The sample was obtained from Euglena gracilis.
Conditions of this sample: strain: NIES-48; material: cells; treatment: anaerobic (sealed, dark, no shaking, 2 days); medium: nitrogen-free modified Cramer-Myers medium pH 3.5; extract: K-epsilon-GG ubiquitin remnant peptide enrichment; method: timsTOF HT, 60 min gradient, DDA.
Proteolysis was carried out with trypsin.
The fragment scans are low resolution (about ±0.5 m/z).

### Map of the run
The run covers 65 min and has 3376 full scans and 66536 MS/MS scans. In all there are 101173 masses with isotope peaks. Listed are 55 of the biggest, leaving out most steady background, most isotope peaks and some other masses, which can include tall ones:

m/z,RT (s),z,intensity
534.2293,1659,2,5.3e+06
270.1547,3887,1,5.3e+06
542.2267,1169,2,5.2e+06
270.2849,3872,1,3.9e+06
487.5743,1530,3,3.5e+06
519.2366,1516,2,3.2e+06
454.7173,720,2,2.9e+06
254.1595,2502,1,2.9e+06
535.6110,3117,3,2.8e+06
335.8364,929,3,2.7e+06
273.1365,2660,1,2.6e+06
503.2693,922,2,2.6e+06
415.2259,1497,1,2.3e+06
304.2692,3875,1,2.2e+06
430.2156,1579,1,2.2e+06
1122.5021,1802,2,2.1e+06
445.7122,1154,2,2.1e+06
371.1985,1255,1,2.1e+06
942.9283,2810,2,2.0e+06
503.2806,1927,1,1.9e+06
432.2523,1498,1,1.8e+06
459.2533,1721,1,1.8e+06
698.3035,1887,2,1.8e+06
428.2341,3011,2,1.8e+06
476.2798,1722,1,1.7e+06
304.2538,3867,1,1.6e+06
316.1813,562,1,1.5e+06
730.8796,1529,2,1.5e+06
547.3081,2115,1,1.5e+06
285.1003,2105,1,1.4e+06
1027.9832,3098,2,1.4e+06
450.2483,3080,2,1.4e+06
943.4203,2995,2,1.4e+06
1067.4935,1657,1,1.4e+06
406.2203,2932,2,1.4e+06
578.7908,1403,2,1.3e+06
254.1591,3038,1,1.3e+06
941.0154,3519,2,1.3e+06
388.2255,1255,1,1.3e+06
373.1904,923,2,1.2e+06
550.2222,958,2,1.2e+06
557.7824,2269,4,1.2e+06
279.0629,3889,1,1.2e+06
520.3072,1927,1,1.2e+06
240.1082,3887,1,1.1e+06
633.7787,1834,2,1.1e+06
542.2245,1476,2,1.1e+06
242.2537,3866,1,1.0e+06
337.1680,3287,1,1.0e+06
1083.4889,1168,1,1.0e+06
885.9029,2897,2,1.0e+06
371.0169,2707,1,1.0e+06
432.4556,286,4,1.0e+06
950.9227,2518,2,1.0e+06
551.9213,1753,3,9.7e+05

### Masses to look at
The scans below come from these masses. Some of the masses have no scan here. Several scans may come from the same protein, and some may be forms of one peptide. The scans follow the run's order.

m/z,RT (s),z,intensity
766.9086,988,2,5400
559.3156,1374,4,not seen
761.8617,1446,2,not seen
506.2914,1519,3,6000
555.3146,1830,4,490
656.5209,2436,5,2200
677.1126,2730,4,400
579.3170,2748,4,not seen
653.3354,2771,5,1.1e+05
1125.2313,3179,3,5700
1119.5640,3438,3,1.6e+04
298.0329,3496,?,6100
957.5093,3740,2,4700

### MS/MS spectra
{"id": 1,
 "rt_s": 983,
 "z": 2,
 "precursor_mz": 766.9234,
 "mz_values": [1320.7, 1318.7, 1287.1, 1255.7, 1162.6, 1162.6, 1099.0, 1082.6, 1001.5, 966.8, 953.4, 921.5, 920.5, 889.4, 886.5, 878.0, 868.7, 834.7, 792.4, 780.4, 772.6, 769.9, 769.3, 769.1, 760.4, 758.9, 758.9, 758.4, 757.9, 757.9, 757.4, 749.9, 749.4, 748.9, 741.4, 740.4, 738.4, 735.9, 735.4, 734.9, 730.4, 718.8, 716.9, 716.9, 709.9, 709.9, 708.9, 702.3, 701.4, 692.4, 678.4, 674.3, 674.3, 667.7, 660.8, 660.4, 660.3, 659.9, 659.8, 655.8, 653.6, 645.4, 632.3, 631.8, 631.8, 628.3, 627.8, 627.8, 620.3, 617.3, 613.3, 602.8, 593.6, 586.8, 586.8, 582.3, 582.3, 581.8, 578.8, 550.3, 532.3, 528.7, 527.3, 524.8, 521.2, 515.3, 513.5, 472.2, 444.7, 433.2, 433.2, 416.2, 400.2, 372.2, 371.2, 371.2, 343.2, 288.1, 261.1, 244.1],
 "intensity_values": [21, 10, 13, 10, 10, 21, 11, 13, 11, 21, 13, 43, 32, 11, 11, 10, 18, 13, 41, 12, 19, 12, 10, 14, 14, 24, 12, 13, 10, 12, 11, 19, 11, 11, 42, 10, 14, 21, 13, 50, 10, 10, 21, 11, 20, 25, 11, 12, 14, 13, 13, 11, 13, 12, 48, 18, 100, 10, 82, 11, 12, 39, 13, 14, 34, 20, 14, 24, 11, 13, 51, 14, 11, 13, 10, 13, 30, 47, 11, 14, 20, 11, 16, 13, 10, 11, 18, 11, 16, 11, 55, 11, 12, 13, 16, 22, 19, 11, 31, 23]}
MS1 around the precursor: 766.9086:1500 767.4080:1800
ID: TLGVK(+114.04)QM(+15.99)IVATNK
Assignment confidence: confident
Fragment assignments: 660.3 [y11++]; 433.2 [y4]; 613.3 [b5]; 581.8 [y9++]; 741.4 [b6]; 792.4 [y7]; 645.4 [y6]; 631.8 [y10++]; 920.5 [y8]; 261.1 [y2]; 244.1 [a3 or y2-NH3]; 371.2 [b4]; 1162.6 [y9]; 532.3 [y5]; 343.2 [a4]; 1082.6 [b9-H2O]; 757.9 [precursor-H2O++]; 1001.5 [b8]; 416.2 [y4-NH3]; 515.3 [y5-NH3]; 1318.7 [y11]

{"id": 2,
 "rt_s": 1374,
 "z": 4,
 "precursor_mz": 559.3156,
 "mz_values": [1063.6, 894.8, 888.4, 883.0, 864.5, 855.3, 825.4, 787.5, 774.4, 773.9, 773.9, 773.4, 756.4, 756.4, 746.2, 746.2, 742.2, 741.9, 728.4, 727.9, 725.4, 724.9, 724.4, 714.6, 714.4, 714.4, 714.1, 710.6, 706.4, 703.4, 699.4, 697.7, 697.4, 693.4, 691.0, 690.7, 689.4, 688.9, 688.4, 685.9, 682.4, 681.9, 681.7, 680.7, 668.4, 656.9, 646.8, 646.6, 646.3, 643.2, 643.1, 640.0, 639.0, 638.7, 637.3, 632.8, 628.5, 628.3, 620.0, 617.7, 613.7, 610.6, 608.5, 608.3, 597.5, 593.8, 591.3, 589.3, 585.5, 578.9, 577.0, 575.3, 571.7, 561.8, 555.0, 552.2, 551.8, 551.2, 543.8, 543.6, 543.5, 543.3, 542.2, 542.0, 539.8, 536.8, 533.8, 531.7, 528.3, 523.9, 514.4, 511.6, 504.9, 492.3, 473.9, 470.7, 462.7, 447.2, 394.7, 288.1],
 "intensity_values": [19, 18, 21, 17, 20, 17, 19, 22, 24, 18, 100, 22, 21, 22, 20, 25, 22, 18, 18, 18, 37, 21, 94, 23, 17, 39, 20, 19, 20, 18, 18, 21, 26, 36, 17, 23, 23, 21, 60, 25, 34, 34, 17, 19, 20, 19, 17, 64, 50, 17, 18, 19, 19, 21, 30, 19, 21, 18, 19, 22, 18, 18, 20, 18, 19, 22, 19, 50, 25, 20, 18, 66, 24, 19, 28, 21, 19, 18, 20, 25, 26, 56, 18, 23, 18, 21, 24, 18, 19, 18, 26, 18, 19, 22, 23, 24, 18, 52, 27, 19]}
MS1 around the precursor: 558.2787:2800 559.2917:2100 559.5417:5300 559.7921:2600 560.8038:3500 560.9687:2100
ID: FAVRDM(+15.99)RQTVAVGVIKSVNK
Assignment confidence: confident
Fragment assignments: 773.9 [b14++]; 724.4 [b13++]; 575.3 [y5]; 646.6 [b11++]; 688.4 [y6]; 447.2 [y4]; 589.3 [b5]; 787.5 [y7]

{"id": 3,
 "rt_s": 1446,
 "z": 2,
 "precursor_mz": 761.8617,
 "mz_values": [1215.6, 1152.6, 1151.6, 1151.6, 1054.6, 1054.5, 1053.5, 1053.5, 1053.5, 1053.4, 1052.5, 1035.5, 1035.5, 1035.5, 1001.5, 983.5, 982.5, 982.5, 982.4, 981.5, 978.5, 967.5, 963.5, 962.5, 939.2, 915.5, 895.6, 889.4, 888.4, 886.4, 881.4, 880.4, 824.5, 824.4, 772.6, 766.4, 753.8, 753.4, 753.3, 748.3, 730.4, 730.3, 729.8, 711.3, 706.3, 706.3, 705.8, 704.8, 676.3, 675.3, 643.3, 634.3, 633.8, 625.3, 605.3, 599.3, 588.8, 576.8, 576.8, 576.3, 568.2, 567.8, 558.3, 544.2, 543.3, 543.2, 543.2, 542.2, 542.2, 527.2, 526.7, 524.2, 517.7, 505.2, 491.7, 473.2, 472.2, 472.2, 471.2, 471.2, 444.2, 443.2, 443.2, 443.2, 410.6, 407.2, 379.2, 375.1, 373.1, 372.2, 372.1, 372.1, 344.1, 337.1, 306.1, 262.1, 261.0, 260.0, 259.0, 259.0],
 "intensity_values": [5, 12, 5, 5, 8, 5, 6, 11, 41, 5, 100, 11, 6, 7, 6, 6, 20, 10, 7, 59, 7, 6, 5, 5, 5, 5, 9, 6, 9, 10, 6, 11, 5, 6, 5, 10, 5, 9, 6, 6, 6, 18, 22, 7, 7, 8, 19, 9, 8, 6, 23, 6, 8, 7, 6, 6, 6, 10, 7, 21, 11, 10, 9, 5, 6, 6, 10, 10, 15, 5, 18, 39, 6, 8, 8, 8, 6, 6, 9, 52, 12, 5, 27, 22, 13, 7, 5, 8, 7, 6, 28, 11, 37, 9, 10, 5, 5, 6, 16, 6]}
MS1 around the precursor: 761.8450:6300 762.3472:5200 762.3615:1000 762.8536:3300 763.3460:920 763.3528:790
ID: (-17.03)-QM(+15.99)IVATNK(+114.04)FDDK
Assignment confidence: fairly confident
Fragment assignments: 1052.5 [y8]; 981.5 [y7]; 471.2 [b4]; 524.2 [y4]; 344.1 [a3]; 372.1 [b3]; 443.2 [a4]; 643.3 [b6]; 576.3 [y9++]; 526.7 [y8++]; 259.0 [b2]; 542.2 [b5]; 880.4 [y6]; 1035.5 [y8-NH3]; 766.4 [y5]; 706.3 [y11++]; 625.3 [b6-H2O]; 748.3 [y5-H2O]; 881.4 [y6 isotope]; 262.1 [y2]; 1053.4 [y8 isotope]; 1151.6 [y9]

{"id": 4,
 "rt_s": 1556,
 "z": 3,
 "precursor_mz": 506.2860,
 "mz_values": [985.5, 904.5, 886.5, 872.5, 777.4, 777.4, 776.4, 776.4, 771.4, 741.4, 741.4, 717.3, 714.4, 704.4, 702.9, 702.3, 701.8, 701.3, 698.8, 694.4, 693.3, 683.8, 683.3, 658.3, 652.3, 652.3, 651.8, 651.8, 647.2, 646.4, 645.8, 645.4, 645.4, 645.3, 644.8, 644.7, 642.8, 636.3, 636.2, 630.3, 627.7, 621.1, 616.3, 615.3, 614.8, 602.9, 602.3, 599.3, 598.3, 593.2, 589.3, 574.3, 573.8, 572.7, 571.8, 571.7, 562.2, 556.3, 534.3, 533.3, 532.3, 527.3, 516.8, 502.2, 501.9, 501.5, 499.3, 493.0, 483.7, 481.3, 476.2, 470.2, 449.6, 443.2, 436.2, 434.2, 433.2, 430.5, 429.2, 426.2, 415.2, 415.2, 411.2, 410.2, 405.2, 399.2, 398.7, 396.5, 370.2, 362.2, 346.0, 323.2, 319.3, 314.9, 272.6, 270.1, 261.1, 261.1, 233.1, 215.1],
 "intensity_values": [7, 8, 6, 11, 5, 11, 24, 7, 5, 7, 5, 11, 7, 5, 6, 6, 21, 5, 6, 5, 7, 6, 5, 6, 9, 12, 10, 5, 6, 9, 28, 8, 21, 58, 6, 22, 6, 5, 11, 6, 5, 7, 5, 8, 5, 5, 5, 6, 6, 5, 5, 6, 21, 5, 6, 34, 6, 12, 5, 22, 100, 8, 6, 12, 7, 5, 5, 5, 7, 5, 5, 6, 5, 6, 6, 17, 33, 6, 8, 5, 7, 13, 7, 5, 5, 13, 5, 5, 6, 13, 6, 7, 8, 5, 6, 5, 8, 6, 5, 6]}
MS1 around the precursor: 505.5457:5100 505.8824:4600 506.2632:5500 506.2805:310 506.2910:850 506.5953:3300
Against scan 1, the neutral mass is about 16.00 Da lighter. Recurring here: that scan's b6, y2, y4, y5 and y6. Shifted by that mass, divided by the ion's charge: that scan's b8 to 985.5, y7 to 776.4, y8 to 904.5, y9++ to 573.8, y11++ to 652.3.
ID: TLGVK(+114.04)QMIVATNK
Assignment confidence: confident
Fragment assignments: 532.3 [y5]; 645.3 [y6]; 433.2 [y4]; 776.4 [y7]; 533.3 [y5 isotope]; 573.8 [y9++]; 415.2 [y4-H2O]; 362.2 [y3]; 652.3 [y11++]; 777.4 [y7 isotope]; 872.5 [b7]; 904.5 [y8]; 261.1 [y2]; 985.5 [b8]; 741.4 [b6]; 215.1 [b2]

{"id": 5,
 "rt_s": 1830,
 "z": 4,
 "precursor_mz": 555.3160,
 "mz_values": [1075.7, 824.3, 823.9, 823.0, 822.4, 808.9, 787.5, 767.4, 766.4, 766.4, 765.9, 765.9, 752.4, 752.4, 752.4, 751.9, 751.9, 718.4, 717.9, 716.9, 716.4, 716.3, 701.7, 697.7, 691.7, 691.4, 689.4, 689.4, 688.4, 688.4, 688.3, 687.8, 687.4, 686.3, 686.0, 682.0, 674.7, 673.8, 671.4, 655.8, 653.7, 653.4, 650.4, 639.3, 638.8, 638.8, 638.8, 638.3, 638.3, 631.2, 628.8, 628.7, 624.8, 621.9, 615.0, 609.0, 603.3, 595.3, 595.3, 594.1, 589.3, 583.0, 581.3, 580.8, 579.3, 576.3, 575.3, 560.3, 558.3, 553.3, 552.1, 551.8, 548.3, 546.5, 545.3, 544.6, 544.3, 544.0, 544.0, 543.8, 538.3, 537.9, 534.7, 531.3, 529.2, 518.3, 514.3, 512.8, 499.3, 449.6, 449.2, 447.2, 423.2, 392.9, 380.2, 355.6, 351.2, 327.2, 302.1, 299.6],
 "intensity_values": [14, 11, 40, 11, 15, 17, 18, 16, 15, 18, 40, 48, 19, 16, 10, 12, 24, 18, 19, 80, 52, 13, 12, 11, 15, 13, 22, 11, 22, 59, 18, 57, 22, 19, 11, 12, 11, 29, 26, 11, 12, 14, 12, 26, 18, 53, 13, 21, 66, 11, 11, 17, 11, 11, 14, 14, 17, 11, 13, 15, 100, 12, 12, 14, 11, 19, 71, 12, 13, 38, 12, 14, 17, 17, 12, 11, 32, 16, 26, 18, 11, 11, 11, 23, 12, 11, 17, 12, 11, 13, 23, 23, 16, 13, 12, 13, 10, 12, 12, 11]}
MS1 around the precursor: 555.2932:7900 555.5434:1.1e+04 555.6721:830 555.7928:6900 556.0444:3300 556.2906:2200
Against scan 2, the neutral mass is about 16.00 Da lighter. Recurring here: scan 2's b5, y4, y5, y6 and y7. Shifted by that mass, divided by the ion's charge: that scan's b11++ to 638.3, b14++ to 765.9.
ID: FAVRDMRQTVAVGVIKSVNK
Assignment confidence: confident
Fragment assignments: 589.3 [b5]; 716.9 [b13++]; 575.3 [y5]; 638.3 [b11++]; 688.4 [y6]; 687.8 [b12++]; 765.9 [b14++]; 553.3 [b9++]; 544.3 [y15+++]; 447.2 [y4]; 576.3 [y5 isotope]; 787.5 [y7]; 822.4 [b15++]; 558.3 [y5-NH3]

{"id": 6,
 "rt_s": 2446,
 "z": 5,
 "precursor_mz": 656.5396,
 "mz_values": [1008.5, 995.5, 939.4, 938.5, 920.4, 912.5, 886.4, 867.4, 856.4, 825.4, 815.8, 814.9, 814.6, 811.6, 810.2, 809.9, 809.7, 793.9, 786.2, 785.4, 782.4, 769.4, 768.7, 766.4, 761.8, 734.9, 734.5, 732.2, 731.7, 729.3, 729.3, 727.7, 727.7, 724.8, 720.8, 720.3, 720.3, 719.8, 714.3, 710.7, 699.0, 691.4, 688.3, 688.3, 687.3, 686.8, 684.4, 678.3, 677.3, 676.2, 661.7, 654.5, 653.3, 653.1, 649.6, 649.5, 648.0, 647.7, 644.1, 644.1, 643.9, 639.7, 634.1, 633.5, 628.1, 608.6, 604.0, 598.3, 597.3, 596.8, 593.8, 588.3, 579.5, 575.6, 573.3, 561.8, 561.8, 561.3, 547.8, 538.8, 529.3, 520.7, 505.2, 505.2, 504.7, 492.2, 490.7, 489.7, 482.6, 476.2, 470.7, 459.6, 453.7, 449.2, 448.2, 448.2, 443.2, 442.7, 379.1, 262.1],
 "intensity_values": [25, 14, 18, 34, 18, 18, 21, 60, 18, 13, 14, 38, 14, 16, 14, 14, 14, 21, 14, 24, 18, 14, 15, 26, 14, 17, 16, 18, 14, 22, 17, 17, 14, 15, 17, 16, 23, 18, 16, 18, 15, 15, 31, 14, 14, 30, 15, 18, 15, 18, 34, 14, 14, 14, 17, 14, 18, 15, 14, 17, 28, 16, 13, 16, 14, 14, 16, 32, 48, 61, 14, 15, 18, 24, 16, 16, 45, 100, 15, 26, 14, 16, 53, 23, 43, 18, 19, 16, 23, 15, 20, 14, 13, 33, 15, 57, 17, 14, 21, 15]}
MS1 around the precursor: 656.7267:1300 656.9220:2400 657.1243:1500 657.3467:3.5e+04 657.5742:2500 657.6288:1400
ID: DGQTREHALLAYTLGVKQM(+15.99)IVATNKFDDK
Assignment confidence: confident
Fragment assignments: 561.3 [b10++]; 596.8 [b11++]; 867.4 [y7]; 448.2 [b8++]; 505.2 [b9++]; 661.7 [b18+++]; 938.5 [y8]; 766.4 [y6]; 1008.5 [b9]; 785.4 [b14++]; 939.4 [y8 isotope]; 920.4 [y8-H2O]; 262.1 [y2]; 687.3 [b6]

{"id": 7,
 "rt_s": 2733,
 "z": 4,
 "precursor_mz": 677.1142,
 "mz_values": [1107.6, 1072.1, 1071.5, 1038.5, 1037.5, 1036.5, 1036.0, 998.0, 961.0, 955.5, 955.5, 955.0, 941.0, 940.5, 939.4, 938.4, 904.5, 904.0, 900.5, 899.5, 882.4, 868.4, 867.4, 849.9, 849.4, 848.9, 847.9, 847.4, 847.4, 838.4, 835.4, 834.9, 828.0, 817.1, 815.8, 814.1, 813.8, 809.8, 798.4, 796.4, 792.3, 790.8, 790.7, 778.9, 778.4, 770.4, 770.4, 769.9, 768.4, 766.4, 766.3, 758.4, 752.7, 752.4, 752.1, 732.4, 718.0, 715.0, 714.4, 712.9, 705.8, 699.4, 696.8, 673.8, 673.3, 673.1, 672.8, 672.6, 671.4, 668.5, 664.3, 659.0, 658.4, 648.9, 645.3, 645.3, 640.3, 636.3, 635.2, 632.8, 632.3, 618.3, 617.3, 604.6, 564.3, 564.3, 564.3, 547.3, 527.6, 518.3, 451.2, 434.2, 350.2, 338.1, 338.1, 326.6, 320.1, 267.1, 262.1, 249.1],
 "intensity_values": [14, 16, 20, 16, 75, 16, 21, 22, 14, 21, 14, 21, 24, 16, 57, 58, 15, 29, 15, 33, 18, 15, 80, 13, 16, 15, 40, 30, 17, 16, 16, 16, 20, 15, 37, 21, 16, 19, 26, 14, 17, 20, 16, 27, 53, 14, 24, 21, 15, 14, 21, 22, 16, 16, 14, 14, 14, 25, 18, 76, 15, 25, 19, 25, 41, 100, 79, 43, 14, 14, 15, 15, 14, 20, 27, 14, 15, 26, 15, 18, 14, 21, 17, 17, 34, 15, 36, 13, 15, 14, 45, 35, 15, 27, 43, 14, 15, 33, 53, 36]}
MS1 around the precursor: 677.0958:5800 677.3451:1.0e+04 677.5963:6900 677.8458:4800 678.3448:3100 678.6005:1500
Compared with scan 6, the neutral mass is about 573.23 Da lighter. The peaks in common include that scan's y2, y6, y7 and y8.
ID: EHALLAYTLGVKQMIVATNKFDDK
Assignment confidence: confident
Fragment assignments: 867.4 [y7]; 672.8 [precursor-H2O++++]; 712.9 [b13++]; 1037.5 [y9]; 938.4 [y8]; 262.1 [y2]; 778.4 [b14++]; 451.2 [b4]; 338.1 [b3]; 847.9 [y15++]; 815.8 [b22+++]; 249.1 [b2-H2O]; 564.3 [b5]; 267.1 [b2]; 899.5 [b8]; 904.0 [y16++]; 798.4 [b7]; 766.3 [y6]; 1036.0 [y18++]; 1071.5 [y19++]; 648.9 [b12++]; 617.3 [b6-H2O]; 1038.5 [y9 isotope]; 834.9 [b15++]; 849.4 [y7-H2O]; 900.5 [b8 isotope]; 320.1 [b3-H2O]; 868.4 [y7 isotope]

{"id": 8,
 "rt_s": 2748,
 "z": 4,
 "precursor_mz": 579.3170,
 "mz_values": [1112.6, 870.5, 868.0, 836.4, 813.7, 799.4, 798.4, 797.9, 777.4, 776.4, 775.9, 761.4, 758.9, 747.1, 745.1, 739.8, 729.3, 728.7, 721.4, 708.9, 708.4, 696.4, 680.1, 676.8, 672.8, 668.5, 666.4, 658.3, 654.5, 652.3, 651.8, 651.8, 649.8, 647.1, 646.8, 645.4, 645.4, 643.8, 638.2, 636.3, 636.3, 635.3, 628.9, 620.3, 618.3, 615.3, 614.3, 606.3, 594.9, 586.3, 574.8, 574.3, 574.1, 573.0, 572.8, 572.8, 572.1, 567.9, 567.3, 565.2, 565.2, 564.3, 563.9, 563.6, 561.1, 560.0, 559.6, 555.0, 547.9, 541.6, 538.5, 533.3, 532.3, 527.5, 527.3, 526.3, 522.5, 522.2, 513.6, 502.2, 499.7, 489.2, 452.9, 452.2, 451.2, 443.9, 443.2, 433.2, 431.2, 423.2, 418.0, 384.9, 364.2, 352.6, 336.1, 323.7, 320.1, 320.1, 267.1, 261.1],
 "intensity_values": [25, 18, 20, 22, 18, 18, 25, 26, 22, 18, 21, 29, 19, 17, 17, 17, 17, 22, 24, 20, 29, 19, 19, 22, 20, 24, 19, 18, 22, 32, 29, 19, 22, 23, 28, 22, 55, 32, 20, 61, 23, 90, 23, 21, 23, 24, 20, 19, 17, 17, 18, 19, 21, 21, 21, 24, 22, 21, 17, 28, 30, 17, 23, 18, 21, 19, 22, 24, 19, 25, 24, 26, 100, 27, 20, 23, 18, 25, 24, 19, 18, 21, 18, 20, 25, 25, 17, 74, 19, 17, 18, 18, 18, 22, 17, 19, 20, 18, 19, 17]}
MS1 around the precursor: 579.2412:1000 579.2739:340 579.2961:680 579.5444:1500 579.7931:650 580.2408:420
Relative to scan 4, this peptide measures about 797.40 Da heavier. Recurring here: scan 4's y2, y4, y5, y6, y7 and y11++.
ID: EHALLAYTLGVK(+114.04)QMIVATNK
Assignment confidence: confident
Fragment assignments: 532.3 [y5]; 635.3 [b6]; 433.2 [y4]; 645.4 [y6]; 652.3 [y11++]; 708.4 [y12++]; 533.3 [y5 isotope]; 451.2 [b4]; 798.4 [b7]; 636.3 [b6 isotope]; 320.1 [b3-H2O]; 758.9 [y13++]; 267.1 [b2]; 776.4 [y7]; 261.1 [y2]; 564.3 [b5]

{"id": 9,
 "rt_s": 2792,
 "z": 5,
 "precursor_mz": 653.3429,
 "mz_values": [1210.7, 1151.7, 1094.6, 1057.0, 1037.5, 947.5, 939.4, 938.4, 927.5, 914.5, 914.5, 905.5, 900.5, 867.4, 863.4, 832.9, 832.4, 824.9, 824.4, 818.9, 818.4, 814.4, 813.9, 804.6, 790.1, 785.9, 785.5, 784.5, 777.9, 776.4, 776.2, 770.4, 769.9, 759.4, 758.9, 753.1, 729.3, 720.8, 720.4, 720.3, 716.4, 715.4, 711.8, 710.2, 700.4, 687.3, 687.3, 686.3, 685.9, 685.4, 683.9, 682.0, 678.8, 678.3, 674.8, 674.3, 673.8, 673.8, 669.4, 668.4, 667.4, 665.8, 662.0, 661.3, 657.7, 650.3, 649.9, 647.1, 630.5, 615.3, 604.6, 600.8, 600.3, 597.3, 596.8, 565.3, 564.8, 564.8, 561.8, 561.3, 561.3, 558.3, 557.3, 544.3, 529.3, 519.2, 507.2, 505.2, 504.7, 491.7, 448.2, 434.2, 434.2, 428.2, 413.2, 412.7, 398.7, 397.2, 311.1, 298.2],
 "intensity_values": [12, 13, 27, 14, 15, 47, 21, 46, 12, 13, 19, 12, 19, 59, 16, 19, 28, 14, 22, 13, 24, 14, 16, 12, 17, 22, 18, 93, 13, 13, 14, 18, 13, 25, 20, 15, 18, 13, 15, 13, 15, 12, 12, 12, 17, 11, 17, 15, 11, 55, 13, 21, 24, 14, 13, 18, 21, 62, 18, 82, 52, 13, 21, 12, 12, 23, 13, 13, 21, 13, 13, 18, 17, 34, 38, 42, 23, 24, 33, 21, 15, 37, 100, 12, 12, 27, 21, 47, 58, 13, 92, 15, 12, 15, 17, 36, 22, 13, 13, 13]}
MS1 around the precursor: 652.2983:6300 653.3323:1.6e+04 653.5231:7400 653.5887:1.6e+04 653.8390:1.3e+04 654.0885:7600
Relative to scan 6, this peptide measures about 15.98 Da lighter. The peaks in common include that scan's b6, b8++, b11++, y7 and y8.
ID: DGQTREHALLAYTLGVKQMIVATNKFDDK
Assignment confidence: confident
Fragment assignments: 448.2 [b8++]; 867.4 [y7]; 504.7 [b9++]; 938.4 [y8]; 565.3 [y15+++]; 596.8 [b11++]; 412.7 [b7++]; 561.8 [b10++]; 824.4 [b7]; 939.4 [y8 isotope]; 687.3 [b6]; 863.4 [b16++]; 813.9 [b15++ or y22+++]; 1037.5 [y9]; 1057.0 [b19++]; 649.9 [precursor-H2O^5]; 818.9 [y14++]; 927.5 [b17++]

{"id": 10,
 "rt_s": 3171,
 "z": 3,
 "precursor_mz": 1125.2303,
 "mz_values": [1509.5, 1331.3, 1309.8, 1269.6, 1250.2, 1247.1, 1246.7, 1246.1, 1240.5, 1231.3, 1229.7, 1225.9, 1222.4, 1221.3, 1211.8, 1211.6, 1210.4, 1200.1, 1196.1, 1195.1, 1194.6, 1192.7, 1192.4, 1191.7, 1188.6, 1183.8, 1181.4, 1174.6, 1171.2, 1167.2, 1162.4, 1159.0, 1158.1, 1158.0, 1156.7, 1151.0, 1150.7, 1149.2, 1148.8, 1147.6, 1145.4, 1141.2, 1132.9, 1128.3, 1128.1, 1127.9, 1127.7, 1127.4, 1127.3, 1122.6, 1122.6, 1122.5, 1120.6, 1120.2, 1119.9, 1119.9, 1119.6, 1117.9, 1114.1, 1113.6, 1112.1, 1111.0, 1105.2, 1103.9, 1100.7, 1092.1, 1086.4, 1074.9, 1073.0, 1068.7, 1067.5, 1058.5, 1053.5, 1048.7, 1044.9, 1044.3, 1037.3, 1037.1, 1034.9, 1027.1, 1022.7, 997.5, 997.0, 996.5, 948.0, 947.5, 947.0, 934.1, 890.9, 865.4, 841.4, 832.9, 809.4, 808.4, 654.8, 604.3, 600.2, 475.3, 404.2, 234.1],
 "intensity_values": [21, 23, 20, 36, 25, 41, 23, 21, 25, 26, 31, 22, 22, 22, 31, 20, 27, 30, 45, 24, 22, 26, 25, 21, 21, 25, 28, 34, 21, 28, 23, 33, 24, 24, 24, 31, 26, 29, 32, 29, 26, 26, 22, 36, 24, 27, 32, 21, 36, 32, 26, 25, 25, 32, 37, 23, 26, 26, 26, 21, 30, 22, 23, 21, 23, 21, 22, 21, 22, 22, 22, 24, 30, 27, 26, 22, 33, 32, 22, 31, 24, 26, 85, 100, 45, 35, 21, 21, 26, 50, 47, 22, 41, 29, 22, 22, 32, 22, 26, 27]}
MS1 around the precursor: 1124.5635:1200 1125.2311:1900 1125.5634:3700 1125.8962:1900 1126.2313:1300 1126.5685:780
ID: DFIKNM(+15.99)ITGTSQADAAVLVIDSTTGGFEAGISK
Assignment confidence: fairly confident
Fragment assignments: 996.5 [b19++]; 865.4 [y9]; 841.4 [b16++]; 1269.6 [y13]; 947.5 [b18++]; 600.2 [b5-H2O]; 1053.5 [b20++]; 808.4 [y8]; 234.1 [y2]; 890.9 [b17++]; 404.2 [y4]; 604.3 [y6]; 1067.5 [y11]; 475.3 [y5]

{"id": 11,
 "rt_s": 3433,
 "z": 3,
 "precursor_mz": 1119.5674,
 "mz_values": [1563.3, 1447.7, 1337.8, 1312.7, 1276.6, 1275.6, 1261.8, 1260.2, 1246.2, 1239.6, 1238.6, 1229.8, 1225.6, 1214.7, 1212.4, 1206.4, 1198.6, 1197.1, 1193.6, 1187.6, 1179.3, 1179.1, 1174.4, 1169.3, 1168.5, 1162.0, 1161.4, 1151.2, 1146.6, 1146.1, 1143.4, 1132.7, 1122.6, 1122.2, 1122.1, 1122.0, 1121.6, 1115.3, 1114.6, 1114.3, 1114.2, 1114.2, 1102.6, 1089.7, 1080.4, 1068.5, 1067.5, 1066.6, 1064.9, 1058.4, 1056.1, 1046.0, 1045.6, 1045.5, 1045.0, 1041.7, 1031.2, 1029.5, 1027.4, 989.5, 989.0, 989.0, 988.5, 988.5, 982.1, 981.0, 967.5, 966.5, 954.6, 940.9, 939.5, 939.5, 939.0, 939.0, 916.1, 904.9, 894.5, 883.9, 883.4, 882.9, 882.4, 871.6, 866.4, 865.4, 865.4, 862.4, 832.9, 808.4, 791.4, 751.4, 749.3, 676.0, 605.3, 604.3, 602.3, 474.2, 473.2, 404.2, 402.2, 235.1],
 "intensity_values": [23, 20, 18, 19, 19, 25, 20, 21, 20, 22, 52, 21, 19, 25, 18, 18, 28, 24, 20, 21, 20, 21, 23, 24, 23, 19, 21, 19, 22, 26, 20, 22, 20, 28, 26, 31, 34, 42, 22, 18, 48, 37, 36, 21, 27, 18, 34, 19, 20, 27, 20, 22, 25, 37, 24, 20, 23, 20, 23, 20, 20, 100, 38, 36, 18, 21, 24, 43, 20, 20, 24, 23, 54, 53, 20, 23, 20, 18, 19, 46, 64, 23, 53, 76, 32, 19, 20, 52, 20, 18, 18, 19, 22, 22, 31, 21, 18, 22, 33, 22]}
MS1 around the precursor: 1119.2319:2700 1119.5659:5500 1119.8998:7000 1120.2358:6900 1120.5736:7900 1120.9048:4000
Compared with scan 10, this peptide measures about 16.99 Da lighter. Recurring here: that scan's y4, y6, y8, y9 and y11. Shifted by that mass, divided by the ion's charge: scan 10's b17++ to 882.4 (b16++ here), b18++ to 939.0 (b17++ here), b20++ to 1045.0 (b19++ here).
ID: FIK(+114.04)NMITGTSQADAAVLVIDSTTGGFEAGISK
Assignment confidence: confident
Fragment assignments: 865.4 [y9]; 882.4 [b16++]; 939.0 [b17++]; 866.4 [y9 isotope]; 808.4 [y8]; 882.9 [y18++]; 966.5 [y10]; 988.5 [b18++]; 1102.6 [b20++ or b9-H2O]; 1067.5 [y11]; 1198.6 [y25++]; 1146.1 [b21++]; 1275.6 [b24++]; 967.5 [y10 isotope]; 1045.0 [b19++]; 604.3 [y6]; 404.2 [y4]; 791.4 [y8-NH3]; 1068.5 [y11 isotope]; 751.4 [y7]

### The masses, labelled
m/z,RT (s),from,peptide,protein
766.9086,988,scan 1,TLGVK(+114.04)QM(+15.99)IVATNK,TEF
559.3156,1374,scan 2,FAVRDM(+15.99)RQTVAVGVIKSVNK,a variant or close relative of TEF
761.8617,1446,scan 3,(-17.03)-QM(+15.99)IVATNK(+114.04)FDDK,TEF
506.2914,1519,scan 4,TLGVK(+114.04)QMIVATNK,TEF
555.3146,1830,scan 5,FAVRDMRQTVAVGVIKSVNK,a variant or close relative of TEF
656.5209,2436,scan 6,DGQTREHALLAYTLGVKQM(+15.99)IVATNKFDDK,TEF
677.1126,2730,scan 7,EHALLAYTLGVKQMIVATNKFDDK,TEF
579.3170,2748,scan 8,EHALLAYTLGVK(+114.04)QMIVATNK,TEF
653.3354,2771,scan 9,DGQTREHALLAYTLGVKQMIVATNKFDDK,TEF
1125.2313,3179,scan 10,DFIKNM(+15.99)ITGTSQADAAVLVIDSTTGGFEAGISK,TEF
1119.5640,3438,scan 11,FIK(+114.04)NMITGTSQADAAVLVIDSTTGGFEAGISK,TEF
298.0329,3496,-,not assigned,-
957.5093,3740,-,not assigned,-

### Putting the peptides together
- Scans 1, 2, 3, 4, 5, 6, 7, 8, 9, 10 and 11: 8 peptides of Elongation factor 1-alpha (TEF, P14963, Euglena gracilis) or of its close relatives.